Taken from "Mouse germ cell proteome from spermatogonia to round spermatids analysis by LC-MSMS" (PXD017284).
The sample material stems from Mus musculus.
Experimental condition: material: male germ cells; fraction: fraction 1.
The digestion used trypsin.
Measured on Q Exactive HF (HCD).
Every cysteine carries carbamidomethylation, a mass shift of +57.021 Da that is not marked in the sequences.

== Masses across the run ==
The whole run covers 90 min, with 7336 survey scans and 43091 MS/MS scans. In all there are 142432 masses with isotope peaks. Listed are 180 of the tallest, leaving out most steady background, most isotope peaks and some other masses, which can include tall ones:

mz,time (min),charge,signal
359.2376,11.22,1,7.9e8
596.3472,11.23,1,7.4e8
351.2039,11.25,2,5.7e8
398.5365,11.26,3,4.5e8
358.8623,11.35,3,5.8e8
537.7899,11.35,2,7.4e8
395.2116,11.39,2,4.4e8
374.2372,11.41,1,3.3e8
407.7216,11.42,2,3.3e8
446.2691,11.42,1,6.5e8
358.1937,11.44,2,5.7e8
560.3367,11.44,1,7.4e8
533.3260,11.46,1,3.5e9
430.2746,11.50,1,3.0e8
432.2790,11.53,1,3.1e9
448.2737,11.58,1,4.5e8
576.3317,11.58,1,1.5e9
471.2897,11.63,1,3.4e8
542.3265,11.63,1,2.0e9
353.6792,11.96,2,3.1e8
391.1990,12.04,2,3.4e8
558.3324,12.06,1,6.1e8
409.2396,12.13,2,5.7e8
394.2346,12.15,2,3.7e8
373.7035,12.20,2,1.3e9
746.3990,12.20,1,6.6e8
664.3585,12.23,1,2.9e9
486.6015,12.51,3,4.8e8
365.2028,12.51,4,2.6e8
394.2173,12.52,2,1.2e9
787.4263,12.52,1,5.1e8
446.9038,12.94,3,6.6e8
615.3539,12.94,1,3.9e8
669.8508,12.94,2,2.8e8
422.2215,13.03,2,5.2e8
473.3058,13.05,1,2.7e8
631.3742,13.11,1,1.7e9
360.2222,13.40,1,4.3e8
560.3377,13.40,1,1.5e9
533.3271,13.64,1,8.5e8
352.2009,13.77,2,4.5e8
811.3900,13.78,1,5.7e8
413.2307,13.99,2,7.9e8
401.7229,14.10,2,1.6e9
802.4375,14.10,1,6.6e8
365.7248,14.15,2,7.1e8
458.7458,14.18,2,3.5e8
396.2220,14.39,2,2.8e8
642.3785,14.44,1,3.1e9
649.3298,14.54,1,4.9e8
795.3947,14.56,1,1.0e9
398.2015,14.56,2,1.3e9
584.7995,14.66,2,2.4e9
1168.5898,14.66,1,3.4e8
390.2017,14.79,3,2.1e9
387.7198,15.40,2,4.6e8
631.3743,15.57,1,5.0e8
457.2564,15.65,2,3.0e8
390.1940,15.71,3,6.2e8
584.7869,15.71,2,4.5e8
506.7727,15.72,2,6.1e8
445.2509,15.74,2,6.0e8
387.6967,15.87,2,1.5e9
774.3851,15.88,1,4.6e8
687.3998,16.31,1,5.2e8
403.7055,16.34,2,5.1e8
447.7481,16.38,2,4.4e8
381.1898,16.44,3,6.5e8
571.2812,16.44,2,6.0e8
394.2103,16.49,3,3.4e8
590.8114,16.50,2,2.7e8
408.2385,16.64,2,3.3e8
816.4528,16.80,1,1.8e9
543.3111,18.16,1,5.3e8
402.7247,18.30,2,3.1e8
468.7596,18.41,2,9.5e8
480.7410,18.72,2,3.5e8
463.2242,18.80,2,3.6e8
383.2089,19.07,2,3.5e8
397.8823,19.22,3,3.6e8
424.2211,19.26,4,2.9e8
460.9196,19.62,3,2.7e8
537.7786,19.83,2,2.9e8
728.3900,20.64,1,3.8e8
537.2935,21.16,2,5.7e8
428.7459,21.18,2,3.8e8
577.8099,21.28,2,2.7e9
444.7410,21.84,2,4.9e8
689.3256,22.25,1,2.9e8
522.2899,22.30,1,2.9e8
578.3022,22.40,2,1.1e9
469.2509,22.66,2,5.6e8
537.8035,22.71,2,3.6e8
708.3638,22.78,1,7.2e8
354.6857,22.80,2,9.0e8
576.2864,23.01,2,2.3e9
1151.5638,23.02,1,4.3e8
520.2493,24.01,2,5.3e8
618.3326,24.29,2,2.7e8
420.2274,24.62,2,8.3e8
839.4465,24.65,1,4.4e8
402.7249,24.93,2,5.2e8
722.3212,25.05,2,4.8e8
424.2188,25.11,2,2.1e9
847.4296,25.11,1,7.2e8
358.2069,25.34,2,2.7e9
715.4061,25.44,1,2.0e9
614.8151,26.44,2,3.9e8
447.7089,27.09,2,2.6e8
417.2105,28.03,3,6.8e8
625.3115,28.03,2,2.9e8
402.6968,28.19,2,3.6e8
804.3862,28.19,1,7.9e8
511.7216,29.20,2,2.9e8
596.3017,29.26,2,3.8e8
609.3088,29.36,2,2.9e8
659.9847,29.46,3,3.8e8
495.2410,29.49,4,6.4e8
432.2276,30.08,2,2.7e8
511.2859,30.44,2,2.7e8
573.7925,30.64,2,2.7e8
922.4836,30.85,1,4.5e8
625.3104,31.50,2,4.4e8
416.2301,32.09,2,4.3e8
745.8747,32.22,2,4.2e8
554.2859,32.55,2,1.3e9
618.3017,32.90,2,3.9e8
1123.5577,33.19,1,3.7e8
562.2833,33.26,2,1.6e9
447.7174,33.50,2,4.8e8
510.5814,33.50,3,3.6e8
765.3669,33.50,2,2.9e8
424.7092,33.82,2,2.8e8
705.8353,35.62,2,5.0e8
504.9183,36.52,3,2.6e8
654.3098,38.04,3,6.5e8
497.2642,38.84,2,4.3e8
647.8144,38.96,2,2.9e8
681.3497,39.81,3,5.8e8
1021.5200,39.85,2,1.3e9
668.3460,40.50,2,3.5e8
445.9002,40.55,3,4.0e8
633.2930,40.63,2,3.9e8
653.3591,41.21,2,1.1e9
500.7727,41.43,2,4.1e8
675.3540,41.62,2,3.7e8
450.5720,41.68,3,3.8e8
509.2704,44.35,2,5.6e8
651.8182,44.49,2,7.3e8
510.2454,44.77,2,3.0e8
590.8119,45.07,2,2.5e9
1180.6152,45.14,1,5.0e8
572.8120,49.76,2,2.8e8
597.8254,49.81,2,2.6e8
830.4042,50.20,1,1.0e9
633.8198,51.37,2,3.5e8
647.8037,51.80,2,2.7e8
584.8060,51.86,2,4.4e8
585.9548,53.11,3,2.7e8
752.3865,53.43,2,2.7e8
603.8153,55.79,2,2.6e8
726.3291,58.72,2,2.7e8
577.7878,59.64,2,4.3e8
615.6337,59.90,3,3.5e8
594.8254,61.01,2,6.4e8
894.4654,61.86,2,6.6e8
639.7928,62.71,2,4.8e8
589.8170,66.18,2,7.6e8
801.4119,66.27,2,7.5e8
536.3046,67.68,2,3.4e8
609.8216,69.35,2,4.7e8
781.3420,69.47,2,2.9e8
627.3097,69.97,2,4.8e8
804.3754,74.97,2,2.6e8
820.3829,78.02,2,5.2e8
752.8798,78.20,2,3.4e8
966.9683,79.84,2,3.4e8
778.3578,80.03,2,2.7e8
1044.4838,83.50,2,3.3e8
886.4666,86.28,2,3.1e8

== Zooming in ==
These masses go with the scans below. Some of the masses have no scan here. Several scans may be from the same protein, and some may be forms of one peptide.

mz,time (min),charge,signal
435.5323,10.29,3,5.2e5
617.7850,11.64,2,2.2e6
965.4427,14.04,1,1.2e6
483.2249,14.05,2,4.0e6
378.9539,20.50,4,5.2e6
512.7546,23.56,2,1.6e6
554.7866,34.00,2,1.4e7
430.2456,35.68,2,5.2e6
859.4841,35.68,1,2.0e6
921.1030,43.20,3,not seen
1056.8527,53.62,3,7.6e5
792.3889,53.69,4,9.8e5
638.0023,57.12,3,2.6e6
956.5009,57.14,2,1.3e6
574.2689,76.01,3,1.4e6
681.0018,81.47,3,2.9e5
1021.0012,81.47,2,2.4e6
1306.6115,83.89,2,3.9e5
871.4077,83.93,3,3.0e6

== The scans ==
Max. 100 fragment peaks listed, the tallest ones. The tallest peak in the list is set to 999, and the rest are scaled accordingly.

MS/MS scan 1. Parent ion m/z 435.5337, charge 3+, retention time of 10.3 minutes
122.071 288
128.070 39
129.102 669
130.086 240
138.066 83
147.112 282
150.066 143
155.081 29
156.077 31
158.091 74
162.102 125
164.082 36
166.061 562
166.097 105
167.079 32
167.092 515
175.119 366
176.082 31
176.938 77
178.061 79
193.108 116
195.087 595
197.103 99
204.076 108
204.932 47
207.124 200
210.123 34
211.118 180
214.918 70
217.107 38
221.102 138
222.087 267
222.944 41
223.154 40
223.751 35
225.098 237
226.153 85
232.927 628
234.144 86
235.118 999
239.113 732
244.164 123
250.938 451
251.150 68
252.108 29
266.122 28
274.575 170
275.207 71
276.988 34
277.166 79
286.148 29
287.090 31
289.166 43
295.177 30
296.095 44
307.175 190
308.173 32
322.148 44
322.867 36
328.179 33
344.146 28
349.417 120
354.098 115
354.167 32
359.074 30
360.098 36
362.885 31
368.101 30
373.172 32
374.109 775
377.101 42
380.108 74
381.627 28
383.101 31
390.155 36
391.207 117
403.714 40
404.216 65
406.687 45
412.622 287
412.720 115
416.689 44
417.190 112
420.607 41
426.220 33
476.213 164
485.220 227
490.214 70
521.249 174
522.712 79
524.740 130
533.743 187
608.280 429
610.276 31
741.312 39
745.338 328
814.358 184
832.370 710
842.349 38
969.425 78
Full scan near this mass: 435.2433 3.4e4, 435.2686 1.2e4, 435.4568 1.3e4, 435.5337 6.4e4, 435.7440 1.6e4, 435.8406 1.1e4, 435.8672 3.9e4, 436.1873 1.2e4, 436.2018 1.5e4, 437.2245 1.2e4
Identified fragments: 175.119: y1 +R | 521.249: y4 +SMQ | 608.280: y5 +S | 745.338: y6 +H | 373.172: y6²⁺ | 832.370: y7 +S | 416.689: y7²⁺ | 969.425: y8 +H | 485.220: y8²⁺ | 533.743: y9²⁺ +P | 239.113: b2 +TH | 158.091: y1-NH3 | 286.148: y2-NH3 | 417.190: y3-NH3 | 814.358: y7-H2O | 476.213: y8-H2O²⁺ | 524.740: y9-H2O²⁺ | 221.102: b2-H2O | 211.118: a2 | 308.173: a3 | 322.148: int PHS
Interpretation: THPHSHSSMQR
Probability: 99%
From: Protein Jade-3 (Jade3, Q6IE82)

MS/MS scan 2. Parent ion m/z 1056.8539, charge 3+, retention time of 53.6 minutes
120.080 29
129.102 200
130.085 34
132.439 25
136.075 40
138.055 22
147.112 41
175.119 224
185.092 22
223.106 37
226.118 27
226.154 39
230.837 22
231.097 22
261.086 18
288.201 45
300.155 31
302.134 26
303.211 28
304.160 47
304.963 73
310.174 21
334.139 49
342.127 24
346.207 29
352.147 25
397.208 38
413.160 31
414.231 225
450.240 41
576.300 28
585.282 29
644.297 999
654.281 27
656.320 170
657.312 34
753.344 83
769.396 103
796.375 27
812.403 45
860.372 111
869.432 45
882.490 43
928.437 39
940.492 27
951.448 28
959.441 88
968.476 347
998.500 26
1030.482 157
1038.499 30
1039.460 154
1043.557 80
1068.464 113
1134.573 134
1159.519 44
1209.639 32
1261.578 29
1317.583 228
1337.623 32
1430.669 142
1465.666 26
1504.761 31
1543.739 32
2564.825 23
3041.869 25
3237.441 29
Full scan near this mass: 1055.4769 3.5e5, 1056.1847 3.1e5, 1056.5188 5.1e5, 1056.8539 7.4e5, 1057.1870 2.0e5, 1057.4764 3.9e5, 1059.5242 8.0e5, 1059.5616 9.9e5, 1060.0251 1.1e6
Identified fragments: 175.119: y1 +R | 304.160: y2 +E | 644.297: y6 | 860.372: y8 +TD | 959.441: y9 +V | 1030.482: y10 +A | 1159.519: y11 +E | 1317.583: y13 +GT | 1430.669: y14 +L | 968.476: b9 | 812.403: b15²⁺ | 951.448: b9-NH3 | 185.092: int SP | 226.118: int PQ | 226.154: int PK | 231.097: int ET | 300.155: int EAV | 302.134: int TEA | 585.282: int PKETE | 654.281: int PQGQNE | 656.320: int PKETEA
Interpretation: KSPQGQNEVPKETEAILGTEAVTDPGGEER at M+2
Probability: 90%
From: pre-rRNA 2'-O-ribose RNA methyltransferase FTSJ3 (Ftsj3, Q9DBE9)

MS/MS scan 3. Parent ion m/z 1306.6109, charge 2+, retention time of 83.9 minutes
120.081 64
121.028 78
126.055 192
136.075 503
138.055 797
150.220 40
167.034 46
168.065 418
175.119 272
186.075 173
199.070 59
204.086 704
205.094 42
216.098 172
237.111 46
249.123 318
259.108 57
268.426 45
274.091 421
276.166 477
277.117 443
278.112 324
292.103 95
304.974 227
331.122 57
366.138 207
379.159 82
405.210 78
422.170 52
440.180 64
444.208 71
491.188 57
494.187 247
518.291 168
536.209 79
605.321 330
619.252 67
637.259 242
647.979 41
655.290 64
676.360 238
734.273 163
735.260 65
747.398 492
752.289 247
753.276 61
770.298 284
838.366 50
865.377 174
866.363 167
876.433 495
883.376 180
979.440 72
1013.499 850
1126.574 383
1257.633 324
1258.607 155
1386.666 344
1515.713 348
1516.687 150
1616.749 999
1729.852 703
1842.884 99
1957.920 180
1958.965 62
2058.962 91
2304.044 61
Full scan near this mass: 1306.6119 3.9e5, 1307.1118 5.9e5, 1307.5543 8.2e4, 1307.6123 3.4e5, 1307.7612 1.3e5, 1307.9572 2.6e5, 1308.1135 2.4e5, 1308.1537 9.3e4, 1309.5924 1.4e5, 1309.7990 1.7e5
Identified fragments: 175.119: y1 +R | 276.166: y2 +T | 405.210: y3 +E | 518.291: y4 +L | 605.321: y5 +S | 676.360: y6 +A | 747.398: y7 +A | 876.433: y8 +E | 1013.499: y9 +H | 1126.574: y10 +L | 1257.633: y11 +M | 1386.666: y12 +E | 1515.713: y13 +E | 1616.749: y14 +T | 1729.852: y15 +I | 1957.920: y17 +DI | 2058.962: y18 +T | 277.117: b2 +EF | 440.180: b3 +Y | 770.298: b6 +NTD | 883.376: b7 +I | 259.108: b2-H2O | 422.170: b3-H2O | 536.209: b4-H2O | 637.259: b5-H2O | 752.289: b6-H2O | 753.276: b6-NH3 | 865.377: b7-H2O | 866.363: b7-NH3 | 979.440: b8-NH3 | 249.123: a2 | 216.098: int NT | 278.112: int YN | 331.122: int NTD | 379.159: int YNT | 444.208: int NTDI | 494.187: int YNTD | 120.081: imm(F) | 136.075: imm(Y)
Interpretation: EFYNTDIITEEMLHEAASLETR
Probability: 99%
From: Exonuclease 3'-5' domain-containing protein 2 (Exd2, Q8VEG4)

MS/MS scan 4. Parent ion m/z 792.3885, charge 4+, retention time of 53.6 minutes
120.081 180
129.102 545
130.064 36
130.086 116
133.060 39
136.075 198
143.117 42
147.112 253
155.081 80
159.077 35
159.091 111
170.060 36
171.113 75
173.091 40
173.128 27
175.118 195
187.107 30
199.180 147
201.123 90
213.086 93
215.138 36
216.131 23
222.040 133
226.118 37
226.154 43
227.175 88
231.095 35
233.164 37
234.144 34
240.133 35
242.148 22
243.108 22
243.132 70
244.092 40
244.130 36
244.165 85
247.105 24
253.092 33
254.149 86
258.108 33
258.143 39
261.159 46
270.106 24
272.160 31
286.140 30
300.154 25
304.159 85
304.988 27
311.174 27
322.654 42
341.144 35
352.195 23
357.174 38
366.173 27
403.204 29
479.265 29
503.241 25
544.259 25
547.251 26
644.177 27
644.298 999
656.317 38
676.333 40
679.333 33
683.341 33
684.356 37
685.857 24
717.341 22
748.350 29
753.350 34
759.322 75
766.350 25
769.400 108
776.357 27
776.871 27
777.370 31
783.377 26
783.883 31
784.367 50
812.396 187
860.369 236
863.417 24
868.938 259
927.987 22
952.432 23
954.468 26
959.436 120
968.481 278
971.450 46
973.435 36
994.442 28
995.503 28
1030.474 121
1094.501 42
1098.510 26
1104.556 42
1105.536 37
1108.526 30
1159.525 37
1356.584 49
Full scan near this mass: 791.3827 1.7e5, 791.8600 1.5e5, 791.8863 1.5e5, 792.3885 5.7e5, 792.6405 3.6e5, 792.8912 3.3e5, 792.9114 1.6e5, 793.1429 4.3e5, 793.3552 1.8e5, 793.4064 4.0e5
Identified fragments: 175.118: y1 +R | 304.159: y2 +E | 547.251: y5 +GGE | 644.298: y6 +P | 322.654: y6²⁺ | 759.322: y7 +D | 860.369: y8 +T | 959.436: y9 +V | 1030.474: y10 +A | 1159.525: y11 +E | 216.131: b2 +KS | 968.481: b9 | 776.871: b14²⁺ | 812.396: b15²⁺ +A | 868.938: b16²⁺ +I | 1104.556: b21²⁺ | 863.417: y17-H2O²⁺ | 995.503: b19-H2O²⁺ | 244.092: int GGE | 254.149: int LGT-H2O | 270.106: int DPG | 272.160: int LGT | 300.154: int EAV | 341.144: int PGGE | 656.317: int PKETEA | 777.370: b14²⁺+i
Interpretation: KSPQGQNEVPKETEAILGTEAVTDPGGEER
Probability: 90%
From: pre-rRNA 2'-O-ribose RNA methyltransferase FTSJ3 (Ftsj3, Q9DBE9)

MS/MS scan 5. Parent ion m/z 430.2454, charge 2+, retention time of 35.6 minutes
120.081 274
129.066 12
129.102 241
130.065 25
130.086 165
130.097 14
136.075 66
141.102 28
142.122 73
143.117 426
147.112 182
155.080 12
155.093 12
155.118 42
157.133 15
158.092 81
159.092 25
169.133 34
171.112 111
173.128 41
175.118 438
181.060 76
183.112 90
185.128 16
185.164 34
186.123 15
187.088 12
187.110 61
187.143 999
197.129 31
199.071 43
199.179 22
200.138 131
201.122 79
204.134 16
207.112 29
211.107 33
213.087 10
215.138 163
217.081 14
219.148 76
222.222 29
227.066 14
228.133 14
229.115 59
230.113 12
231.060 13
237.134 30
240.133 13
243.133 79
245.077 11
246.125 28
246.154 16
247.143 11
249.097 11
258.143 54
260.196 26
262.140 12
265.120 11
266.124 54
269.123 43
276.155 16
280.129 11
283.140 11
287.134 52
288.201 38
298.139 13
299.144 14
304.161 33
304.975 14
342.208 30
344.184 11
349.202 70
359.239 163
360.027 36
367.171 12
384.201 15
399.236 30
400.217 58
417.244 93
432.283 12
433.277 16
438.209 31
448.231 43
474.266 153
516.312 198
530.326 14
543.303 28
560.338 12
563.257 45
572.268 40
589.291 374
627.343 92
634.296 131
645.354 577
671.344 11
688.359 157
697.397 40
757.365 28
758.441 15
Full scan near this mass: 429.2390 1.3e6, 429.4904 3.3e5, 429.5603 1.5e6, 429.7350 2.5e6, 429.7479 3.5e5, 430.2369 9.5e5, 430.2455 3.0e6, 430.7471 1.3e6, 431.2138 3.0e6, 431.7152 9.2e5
Identified fragments: 175.118: y1 +R | 304.161: y2 +E | 417.244: y3 +L | 516.312: y4 +V | 645.354: y5 +E | 758.441: y6 +I | 215.138: b2 +TI | 344.184: b3 +E | 158.092: y1-NH3 | 287.134: y2-NH3 | 399.236: y3-H2O | 400.217: y3-NH3 | 627.343: y5-H2O | 197.129: b2-H2O | 187.143: a2
Interpretation: TIEVLER
Probability: 95%
From: Protein Jade-3 (Jade3, Q6IE82) (or a close relative)

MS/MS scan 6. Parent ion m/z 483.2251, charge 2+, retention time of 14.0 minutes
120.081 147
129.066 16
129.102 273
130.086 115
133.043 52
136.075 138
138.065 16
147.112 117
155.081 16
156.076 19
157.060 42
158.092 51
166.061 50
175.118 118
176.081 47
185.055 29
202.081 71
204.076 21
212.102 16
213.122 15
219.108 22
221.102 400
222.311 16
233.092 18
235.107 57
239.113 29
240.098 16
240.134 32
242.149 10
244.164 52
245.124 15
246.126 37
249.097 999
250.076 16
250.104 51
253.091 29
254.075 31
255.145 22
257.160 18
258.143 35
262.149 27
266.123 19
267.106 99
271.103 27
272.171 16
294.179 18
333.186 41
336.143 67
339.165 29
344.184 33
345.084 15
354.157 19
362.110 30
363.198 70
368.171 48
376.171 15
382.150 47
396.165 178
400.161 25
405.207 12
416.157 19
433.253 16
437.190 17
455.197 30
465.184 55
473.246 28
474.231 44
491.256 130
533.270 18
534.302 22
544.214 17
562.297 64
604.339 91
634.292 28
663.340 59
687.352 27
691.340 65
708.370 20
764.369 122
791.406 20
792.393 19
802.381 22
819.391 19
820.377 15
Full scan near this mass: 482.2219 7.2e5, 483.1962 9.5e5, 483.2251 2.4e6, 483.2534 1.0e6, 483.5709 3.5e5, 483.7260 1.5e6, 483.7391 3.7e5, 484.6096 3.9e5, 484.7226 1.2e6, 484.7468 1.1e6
Identified fragments: 175.118: y1 +R | 262.149: y2 +S | 363.198: y3 +T | 491.256: y4 +Q | 604.339: y5 +L | 764.369: y6 +C | 202.081: b2 +SN | 362.110: b3 +C | 158.092: y1-NH3 | 245.124: y2-NH3 | 473.246: y4-H2O | 185.055: b2-NH3 | 345.084: b3-NH3 | 133.043: imm(C(cam))
Interpretation: SNCLQTSR
Probability: 99%
From: Protein Jade-3 (Jade3, Q6IE82)

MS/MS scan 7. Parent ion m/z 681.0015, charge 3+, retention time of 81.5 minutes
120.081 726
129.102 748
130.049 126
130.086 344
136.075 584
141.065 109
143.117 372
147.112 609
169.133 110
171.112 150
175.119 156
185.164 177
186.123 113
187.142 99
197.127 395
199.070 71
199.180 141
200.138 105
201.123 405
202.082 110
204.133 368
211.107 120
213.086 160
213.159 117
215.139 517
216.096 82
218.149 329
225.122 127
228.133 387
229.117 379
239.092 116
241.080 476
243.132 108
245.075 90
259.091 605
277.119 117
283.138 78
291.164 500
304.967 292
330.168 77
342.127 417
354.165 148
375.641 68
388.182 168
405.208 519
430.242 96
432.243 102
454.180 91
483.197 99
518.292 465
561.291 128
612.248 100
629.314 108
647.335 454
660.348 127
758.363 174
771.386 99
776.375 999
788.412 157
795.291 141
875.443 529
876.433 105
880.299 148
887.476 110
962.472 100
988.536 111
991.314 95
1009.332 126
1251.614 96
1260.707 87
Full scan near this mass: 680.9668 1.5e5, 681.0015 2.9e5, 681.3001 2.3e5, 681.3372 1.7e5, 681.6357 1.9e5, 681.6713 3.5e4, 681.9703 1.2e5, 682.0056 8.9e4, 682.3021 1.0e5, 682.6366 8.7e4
Identified fragments: 147.112: y1 +K | 218.149: y2 +A | 432.243: y4 +DV | 561.291: y5 +E | 660.348: y6 +V | 788.412: y7 +Q | 887.476: y8 +V | 243.132: b2 +EL | 129.102: y1-H2O | 130.086: y1-NH3 | 200.138: y2-H2O | 201.123: y2-NH3 | 771.386: y7-NH3 | 225.122: b2-H2O | 354.165: b3-H2O | 612.248: b5-H2O | 215.139: a2 | 120.081: imm(F) | 136.075: imm(Y)
Interpretation: ELEEEFYTLVQVEDVAK
Probability: 99%
From: Protein Jade-3 (Jade3, Q6IE82)

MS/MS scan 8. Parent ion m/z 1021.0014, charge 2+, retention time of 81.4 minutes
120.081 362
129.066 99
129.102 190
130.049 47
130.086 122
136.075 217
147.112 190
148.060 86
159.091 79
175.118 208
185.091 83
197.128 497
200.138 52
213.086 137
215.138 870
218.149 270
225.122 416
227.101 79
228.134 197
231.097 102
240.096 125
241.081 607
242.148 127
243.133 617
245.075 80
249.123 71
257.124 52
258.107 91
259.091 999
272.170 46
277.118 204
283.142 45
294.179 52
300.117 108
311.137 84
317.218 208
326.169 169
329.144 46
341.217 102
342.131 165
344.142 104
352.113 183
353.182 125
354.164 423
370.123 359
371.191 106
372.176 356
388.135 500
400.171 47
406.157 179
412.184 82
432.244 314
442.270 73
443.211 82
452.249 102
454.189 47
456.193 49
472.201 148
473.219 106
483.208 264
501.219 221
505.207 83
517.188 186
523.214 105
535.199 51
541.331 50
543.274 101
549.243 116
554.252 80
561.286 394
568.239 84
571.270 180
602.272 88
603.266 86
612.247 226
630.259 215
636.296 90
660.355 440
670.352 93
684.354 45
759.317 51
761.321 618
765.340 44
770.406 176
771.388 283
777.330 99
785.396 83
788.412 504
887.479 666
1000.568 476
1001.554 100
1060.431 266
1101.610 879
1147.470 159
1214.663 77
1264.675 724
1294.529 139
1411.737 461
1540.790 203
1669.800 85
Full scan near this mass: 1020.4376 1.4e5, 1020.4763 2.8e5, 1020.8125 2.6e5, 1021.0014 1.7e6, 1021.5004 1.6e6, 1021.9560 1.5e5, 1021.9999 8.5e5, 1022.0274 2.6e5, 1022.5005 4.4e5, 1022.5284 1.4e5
The same neutral mass as scan 7, at another charge and at about the same time. Shared peaks include that scan's b2, y1, y2, y4, y5, y6, y7 and y8.
Identified fragments: 147.112: y1 +K | 218.149: y2 +A | 317.218: y3 +V | 432.244: y4 +D | 561.286: y5 +E | 660.355: y6 +V | 788.412: y7 +Q | 887.479: y8 +V | 1000.568: y9 +L | 1101.610: y10 +T | 1264.675: y11 +Y | 1411.737: y12 +F | 1540.790: y13 +E | 243.133: b2 +EL | 372.176: b3 +E | 501.219: b4 +E | 630.259: b5 +E | 777.330: b6 +F | 129.102: y1-H2O | 130.086: y1-NH3 | 200.138: y2-H2O | 543.274: y5-H2O | 770.406: y7-H2O | 771.388: y7-NH3 | 225.122: b2-H2O | 354.164: b3-H2O | 483.208: b4-H2O | 612.247: b5-H2O | 759.317: b6-H2O | 215.138: a2 | 473.219: a4 | 228.134: int VQ | 231.097: int EE-CO | 241.081: int EE-H2O | 245.075: int ED | 249.123: int EF-CO | 259.091: int EE | 277.118: int EF | 283.142: int FY-CO | 311.137: int FY | 341.217: int LVQ | 344.142: int VED | 370.123: int EEE-H2O | 388.135: int EEE | 406.157: int EEF | 412.184: int FYT | 443.211: int VEDV | 472.201: int QVED | 535.199: int EEEF | 120.081: imm(F) | 136.075: imm(Y)
Interpretation: ELEEEFYTLVQVEDVAK
Probability: 99%
From: Protein Jade-3 (Jade3, Q6IE82)

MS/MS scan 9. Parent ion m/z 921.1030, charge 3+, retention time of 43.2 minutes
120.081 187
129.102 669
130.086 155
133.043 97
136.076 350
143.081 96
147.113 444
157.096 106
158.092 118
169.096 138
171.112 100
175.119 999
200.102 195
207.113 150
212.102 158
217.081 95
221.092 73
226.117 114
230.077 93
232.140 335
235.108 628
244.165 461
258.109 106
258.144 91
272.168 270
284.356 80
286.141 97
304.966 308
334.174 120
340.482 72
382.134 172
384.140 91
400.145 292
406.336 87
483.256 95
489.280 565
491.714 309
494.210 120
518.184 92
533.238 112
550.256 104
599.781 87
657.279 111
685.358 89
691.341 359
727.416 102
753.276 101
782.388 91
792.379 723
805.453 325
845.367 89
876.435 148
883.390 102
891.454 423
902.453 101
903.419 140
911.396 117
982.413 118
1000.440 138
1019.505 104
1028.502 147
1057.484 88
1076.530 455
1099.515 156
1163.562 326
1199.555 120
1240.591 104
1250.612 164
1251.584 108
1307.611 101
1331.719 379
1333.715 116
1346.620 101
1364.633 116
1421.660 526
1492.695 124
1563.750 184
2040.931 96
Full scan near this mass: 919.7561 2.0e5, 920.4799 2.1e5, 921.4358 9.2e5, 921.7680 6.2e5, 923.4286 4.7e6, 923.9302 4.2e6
Identified fragments: 175.119: y1 +R | 232.140: y2 +G | 489.280: y5 +GSI | 691.341: y7 +SN(deam) | 792.379: y8 +T | 891.454: y9 +V | 1019.505: y10 +Q | 1076.530: y11 +G | 1163.562: y12 +S | 1250.612: y13 +S | 1307.611: y14 +G | 1364.633: y15 +G | 1421.660: y16 +G | 1492.695: y17 +A | 1563.750: y18 +A | 143.081: b2 +AA | 657.279: b7 | 1000.440: b12 | 1099.515: b13 +V | 158.092: y1-NH3 | 1346.620: y15-H2O | 911.396: b11-H2O | 982.413: b12-H2O | 1251.584: b15-H2O | 171.112: int AV | 200.102: int AQ | 258.109: int QE | 258.144: int SAV
Interpretation: AAAQEADGAGSAVVAAGGGSSGQVTSN(deam)GSIGR
Probability: 98%
From: Putative lipid scramblase CLPTM1 (Clptm1, Q8VBZ3)

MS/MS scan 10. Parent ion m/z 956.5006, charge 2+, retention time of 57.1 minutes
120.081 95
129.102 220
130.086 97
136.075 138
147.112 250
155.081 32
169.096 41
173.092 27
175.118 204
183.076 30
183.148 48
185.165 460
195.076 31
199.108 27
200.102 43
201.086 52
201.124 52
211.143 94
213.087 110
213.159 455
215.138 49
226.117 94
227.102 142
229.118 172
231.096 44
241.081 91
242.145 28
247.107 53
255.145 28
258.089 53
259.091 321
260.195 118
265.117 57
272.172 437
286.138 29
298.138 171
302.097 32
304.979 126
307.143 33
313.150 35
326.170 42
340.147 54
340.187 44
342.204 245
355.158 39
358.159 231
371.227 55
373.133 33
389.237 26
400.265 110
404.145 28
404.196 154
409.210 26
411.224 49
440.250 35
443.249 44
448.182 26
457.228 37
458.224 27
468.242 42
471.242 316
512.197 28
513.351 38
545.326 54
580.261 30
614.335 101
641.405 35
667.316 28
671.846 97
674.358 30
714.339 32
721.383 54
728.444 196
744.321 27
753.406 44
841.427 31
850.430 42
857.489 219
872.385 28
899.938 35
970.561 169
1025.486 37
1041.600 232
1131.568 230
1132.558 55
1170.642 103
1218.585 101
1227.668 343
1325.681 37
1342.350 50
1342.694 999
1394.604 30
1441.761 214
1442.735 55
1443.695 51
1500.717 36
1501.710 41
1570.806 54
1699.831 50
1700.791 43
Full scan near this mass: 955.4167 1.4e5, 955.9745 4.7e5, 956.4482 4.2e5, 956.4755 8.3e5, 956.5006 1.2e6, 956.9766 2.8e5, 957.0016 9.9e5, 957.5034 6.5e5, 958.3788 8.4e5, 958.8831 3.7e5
Identified fragments: 175.118: y1 +R | 272.172: y2 +P | 400.265: y3 +K | 513.351: y4 +L | 641.405: y5 +Q | 728.444: y6 +S | 857.489: y7 +E | 970.561: y8 +L | 1041.600: y9 +A | 1170.642: y10 +E | 1227.668: y11 +G | 614.335: y11²⁺ | 1342.694: y12 +N(deam) | 671.846: y12²⁺ | 1441.761: y13 +V | 721.383: y13²⁺ | 1570.806: y14 +E | 1699.831: y15 +E | 850.430: y15²⁺ | 213.159: b2 +LV | 342.204: b3 +E | 471.242: b4 +E | 255.145: y2-NH3 | 1325.681: y12-NH3 | 841.427: y15-H2O²⁺ | 185.165: a2 | 443.249: a4 | 173.092: int EA-CO | 183.076: int EA-H2O | 201.086: int EA | 201.124: int VE-CO | 229.118: int VE | 231.096: int EE-CO | 241.081: int EE-H2O | 259.091: int EE | 302.097: int N(deam)GE | 340.147: int VEE-H2O | 358.159: int VEE | 373.133: int N(deam)GEA | 457.228: int VEEV | 458.224: int LESQ
Interpretation: LVEEVN(deam)GEALESQLKPR
Probability: 99%
From: Exonuclease 3'-5' domain-containing protein 2 (Exd2, Q8VEG4)

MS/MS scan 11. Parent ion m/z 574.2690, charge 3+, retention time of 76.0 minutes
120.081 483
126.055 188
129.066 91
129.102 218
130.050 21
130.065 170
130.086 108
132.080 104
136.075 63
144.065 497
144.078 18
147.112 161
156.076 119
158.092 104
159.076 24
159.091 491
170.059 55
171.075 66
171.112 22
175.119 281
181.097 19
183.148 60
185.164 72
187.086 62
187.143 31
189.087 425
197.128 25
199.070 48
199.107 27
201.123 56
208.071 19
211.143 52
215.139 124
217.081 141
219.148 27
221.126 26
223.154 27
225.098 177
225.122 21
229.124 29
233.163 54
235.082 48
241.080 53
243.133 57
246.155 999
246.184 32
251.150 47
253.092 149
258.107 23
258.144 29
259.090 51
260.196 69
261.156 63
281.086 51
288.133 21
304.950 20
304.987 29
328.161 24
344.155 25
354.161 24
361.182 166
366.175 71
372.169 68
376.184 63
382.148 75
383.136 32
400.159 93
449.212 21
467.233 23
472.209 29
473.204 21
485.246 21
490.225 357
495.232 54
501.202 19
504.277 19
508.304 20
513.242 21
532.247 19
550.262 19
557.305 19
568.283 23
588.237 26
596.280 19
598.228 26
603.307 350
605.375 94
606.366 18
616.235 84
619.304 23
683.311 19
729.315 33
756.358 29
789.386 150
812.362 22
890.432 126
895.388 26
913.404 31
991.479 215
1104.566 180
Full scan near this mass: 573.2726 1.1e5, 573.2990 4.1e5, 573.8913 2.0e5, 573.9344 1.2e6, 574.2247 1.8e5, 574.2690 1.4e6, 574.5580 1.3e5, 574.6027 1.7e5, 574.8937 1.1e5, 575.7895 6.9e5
Identified fragments: no assignments
Interpretation: no peptide assigned

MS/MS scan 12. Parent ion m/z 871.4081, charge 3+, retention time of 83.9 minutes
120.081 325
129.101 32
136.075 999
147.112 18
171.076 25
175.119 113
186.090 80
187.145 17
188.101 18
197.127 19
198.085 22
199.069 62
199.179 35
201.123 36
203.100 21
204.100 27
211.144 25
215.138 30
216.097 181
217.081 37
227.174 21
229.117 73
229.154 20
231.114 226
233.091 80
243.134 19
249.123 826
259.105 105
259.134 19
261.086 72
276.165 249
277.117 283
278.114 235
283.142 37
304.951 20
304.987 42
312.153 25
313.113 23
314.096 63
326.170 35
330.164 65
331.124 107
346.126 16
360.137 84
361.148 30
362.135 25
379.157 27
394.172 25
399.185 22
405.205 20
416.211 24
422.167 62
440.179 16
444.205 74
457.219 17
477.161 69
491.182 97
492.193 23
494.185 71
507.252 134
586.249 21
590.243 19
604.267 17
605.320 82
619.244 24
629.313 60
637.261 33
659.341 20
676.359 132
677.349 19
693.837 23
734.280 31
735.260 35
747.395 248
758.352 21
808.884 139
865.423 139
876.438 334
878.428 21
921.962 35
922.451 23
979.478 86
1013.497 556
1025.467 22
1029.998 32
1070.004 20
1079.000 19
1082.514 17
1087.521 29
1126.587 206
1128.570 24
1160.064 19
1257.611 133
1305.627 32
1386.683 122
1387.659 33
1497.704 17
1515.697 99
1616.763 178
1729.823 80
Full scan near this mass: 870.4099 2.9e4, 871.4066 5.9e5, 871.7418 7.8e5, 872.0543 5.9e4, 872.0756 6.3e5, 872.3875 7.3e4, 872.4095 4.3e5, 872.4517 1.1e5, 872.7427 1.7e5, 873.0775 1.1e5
Same neutral mass as scan 3, in a different charge state and at about the same time. Recurring here: scan 3's y7, y8, y9, y10, y11, y13, y14 and y15.
Identified fragments: 175.119: y1 +R | 276.165: y2 +T | 405.205: y3 +E | 605.320: y5 +SL | 676.359: y6 +A | 747.395: y7 +A | 876.438: y8 +E | 1013.497: y9 +H | 507.252: y9²⁺ | 1126.587: y10 +L | 1257.611: y11 +M | 629.313: y11²⁺ | 693.837: y12²⁺ +E | 1515.697: y13 +E | 758.352: y13²⁺ | 1616.763: y14 +T | 808.884: y14²⁺ | 1729.823: y15 +I | 865.423: y15²⁺ | 921.962: y16²⁺ +I | 979.478: y17²⁺ +D | 1029.998: y18²⁺ +T | 277.117: b2 +EF | 440.179: b3 +Y | 659.341: y6-NH3 | 1497.704: y13-H2O | 259.105: b2-H2O | 422.167: b3-H2O | 637.261: b5-H2O | 249.123: a2 | 187.145: int IT-CO | 188.101: int NT-CO | 197.127: int IT-H2O | 198.085: int NT-H2O | 199.069: int TD-H2O | 199.179: int II-CO | 201.123: int SL | 215.138: int IT | 216.097: int NT | 217.081: int TD | 227.174: int II | 229.117: int DI | 243.134: int LE | 278.114: int YN | 312.153: int TDI-H2O | 313.113: int NTD-H2O | 330.164: int TDI | 331.124: int NTD | 360.137: int TEE | 361.148: int YNT-H2O | 379.157: int YNT | 444.205: int NTDI | 491.182: int TEEM | 494.185: int YNTD | 120.081: imm(F) | 136.075: imm(Y)
Interpretation: EFYNTDIITEEMLHEAASLETR
Probability: 99%
From: Exonuclease 3'-5' domain-containing protein 2 (Exd2, Q8VEG4)

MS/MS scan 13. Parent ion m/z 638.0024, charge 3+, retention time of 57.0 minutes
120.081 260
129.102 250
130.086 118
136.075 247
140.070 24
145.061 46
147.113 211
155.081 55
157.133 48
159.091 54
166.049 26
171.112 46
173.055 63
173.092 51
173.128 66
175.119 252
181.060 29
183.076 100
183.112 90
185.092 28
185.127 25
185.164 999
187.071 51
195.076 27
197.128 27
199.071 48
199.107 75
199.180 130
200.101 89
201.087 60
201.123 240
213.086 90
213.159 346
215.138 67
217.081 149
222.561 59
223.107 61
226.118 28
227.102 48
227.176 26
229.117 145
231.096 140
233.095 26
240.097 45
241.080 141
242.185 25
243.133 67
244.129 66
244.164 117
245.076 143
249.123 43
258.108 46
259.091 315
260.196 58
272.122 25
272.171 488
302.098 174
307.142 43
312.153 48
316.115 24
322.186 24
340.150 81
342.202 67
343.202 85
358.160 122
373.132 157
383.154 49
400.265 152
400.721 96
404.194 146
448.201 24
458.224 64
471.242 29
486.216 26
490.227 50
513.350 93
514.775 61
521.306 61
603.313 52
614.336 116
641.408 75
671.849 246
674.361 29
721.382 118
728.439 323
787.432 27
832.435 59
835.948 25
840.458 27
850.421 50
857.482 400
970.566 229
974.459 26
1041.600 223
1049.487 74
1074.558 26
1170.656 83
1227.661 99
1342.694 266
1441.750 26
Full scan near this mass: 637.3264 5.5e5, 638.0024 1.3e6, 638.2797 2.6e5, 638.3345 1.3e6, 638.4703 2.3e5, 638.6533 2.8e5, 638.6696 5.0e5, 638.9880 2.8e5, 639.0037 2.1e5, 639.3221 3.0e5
Same neutral mass as scan 10, at another charge and at about the same time. Shared peaks include scan 10's y10, y11, y11²⁺, y12, y12²⁺, y13, y13²⁺ and y15²⁺.
Identified fragments: 175.119: y1 +R | 272.171: y2 +P | 400.265: y3 +K | 513.350: y4 +L | 641.408: y5 +Q | 728.439: y6 +S | 857.482: y7 +E | 970.566: y8 +L | 1041.600: y9 +A | 521.306: y9²⁺ | 1170.656: y10 +E | 1227.661: y11 +G | 614.336: y11²⁺ | 1342.694: y12 +N(deam) | 671.849: y12²⁺ | 1441.750: y13 +V | 721.382: y13²⁺ | 850.421: y15²⁺ +EE | 213.159: b2 +LV | 342.202: b3 +E | 471.242: b4 +E | 840.458: y7-NH3 | 185.164: a2 | 145.061: int N(deam)G-CO | 157.133: int AL-CO | 173.055: int N(deam)G | 173.092: int EA-CO | 183.076: int EA-H2O | 185.127: int AL | 187.071: int GE | 199.071: int ES-H2O | 201.087: int EA | 201.123: int VE-CO | 215.138: int LE-CO | 217.081: int ES | 229.117: int VE | 231.096: int EE-CO | 240.097: int GEA-H2O | 241.080: int EE-H2O | 242.185: int LK | 243.133: int LE | 258.108: int GEA | 259.091: int EE | 272.122: int VN(deam)G | 302.098: int N(deam)GE | 340.150: int VEE-H2O | 358.160: int VEE | 373.132: int N(deam)GEA | 458.224: int LESQ
Interpretation: LVEEVN(deam)GEALESQLKPR
Probability: 99%
From: Exonuclease 3'-5' domain-containing protein 2 (Exd2, Q8VEG4)

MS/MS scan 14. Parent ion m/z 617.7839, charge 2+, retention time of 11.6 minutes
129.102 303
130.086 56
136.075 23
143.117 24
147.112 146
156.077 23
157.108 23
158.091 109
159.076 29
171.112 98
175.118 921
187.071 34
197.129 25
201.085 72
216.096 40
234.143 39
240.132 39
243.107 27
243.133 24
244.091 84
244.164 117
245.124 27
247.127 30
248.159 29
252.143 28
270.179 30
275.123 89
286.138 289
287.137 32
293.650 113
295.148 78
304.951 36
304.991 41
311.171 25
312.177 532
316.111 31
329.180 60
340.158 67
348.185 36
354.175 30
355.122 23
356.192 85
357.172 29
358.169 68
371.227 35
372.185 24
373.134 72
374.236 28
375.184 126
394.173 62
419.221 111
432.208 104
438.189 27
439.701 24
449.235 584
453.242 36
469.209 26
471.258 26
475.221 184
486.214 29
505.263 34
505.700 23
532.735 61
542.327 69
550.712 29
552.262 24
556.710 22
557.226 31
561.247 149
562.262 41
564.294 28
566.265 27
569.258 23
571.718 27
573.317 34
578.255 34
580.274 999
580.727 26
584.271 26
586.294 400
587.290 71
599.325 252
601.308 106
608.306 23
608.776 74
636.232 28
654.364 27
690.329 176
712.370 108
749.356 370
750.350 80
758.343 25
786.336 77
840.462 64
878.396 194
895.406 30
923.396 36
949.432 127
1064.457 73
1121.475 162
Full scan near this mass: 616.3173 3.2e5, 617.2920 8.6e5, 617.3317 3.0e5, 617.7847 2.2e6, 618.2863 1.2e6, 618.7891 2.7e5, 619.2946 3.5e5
Identified fragments: 175.118: y1 +R | 312.177: y2 +H | 449.235: y3 +H | 586.294: y4 +H | 749.356: y5 +Y | 375.184: y5²⁺ | 878.396: y6 +E | 439.701: y6²⁺ | 949.432: y7 +A | 475.221: y7²⁺ | 1064.457: y8 +D | 532.735: y8²⁺ | 1121.475: y9 +G | 561.247: y9²⁺ | 171.112: b2 +LG | 286.138: b3 +D | 357.172: b4 +A | 486.214: b5 +E | 786.336: b7 +YH | 923.396: b8 +H | 157.108: y1-H2O | 158.091: y1-NH3 | 295.148: y2-NH3 | 432.208: y3-NH3 | 569.258: y4-NH3 | 143.117: a2 | 329.180: a4 | 758.343: a7 | 895.406: a8 | 608.776: precursor-H2O²⁺ | 159.076: int DA-CO | 187.071: int DA | 201.085: int AE | 244.091: int GDA | 247.127: int HH-CO | 275.123: int HH | 316.111: int DAE | 373.134: int GDAE | 438.189: int YHH | 136.075: imm(Y)
Interpretation: LGDAEYHHHR
Probability: 99%
From: Protein Jade-3 (Jade3, Q6IE82)

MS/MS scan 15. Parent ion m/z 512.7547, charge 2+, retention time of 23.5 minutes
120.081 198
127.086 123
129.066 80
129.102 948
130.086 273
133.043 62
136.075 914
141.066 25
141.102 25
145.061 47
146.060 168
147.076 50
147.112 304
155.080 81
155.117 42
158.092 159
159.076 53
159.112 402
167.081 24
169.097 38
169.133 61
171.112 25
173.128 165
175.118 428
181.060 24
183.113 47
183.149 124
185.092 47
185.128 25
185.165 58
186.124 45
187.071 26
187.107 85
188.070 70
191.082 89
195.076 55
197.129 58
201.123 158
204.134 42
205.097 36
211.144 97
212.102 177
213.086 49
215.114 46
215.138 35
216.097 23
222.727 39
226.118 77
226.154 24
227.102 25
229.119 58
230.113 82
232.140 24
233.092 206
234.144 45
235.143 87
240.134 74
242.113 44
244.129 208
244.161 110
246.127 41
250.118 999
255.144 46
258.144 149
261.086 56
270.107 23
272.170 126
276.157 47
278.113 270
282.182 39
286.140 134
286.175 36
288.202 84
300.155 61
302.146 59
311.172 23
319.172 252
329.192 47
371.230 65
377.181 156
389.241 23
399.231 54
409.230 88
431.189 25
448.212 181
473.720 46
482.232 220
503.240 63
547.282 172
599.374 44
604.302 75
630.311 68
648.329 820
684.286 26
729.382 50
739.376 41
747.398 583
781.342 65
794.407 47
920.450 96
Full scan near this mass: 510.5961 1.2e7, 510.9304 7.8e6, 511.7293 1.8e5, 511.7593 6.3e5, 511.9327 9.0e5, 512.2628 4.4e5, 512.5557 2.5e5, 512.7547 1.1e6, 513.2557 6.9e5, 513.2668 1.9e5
Identified fragments: 175.118: y1 +R | 232.140: y2 +G | 319.172: y3 +S | 448.212: y4 +E | 547.282: y5 +V | 648.329: y6 +T | 747.398: y7 +V | 278.113: b2 +NY | 377.181: b3 +V | 158.092: y1-NH3 | 215.114: y2-NH3 | 302.146: y3-NH3 | 431.189: y4-NH3 | 216.097: y4-NH3²⁺ | 729.382: y7-H2O | 261.086: b2-NH3 | 250.118: a2 | 145.061: int SG | 173.128: int VT-CO | 183.113: int VT-H2O | 201.123: int VT | 229.119: int VE | 136.075: imm(Y)
Interpretation: NYVTVESGR
Probability: 99%
From: DNA topoisomerase 3-beta-1 (Top3b, Q9Z321)

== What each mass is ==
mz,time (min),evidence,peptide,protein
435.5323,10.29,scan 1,THPHSHSSMQR,Jade3
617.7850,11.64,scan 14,LGDAEYHHHR,Jade3
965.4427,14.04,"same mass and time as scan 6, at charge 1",SNCLQTSR,Jade3
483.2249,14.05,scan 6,SNCLQTSR,Jade3
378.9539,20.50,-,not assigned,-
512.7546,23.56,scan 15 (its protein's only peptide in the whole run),NYVTVESGR,Top3b (rests on one peptide)
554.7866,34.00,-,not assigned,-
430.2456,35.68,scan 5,TIEVLER,Jade3 (or a close relative)
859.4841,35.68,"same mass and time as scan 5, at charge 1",TIEVLER,Jade3 (or a close relative)
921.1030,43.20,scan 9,AAAQEADGAGSAVVAAGGGSSGQVTSN(deam)GSIGR,Clptm1
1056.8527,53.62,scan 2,KSPQGQNEVPKETEAILGTEAVTDPGGEER at M+2,Ftsj3
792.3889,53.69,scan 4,KSPQGQNEVPKETEAILGTEAVTDPGGEER,Ftsj3
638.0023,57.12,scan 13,LVEEVN(deam)GEALESQLKPR,Exd2
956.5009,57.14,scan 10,LVEEVN(deam)GEALESQLKPR,Exd2
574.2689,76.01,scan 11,not assigned,-
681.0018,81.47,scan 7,ELEEEFYTLVQVEDVAK,Jade3
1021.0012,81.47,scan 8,ELEEEFYTLVQVEDVAK,Jade3
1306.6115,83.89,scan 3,EFYNTDIITEEMLHEAASLETR,Exd2
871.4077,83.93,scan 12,EFYNTDIITEEMLHEAASLETR,Exd2

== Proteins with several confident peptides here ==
- Scans 1, 5, 6, 7, 8 and 14: 5 peptides of Protein Jade-3 (Jade3, Q6IE82). These scans cover residues 171-177, 372-381, 402-418, 602-609 and 813-823 of its 823 residues. 1 of the peptides could also come from a close relative.
- Scans 3, 10, 12 and 13: 2 peptides of Exonuclease 3'-5' domain-containing protein 2 (Exd2, Q8VEG4). These scans cover residues 329-345 and 558-579 of its 650 residues.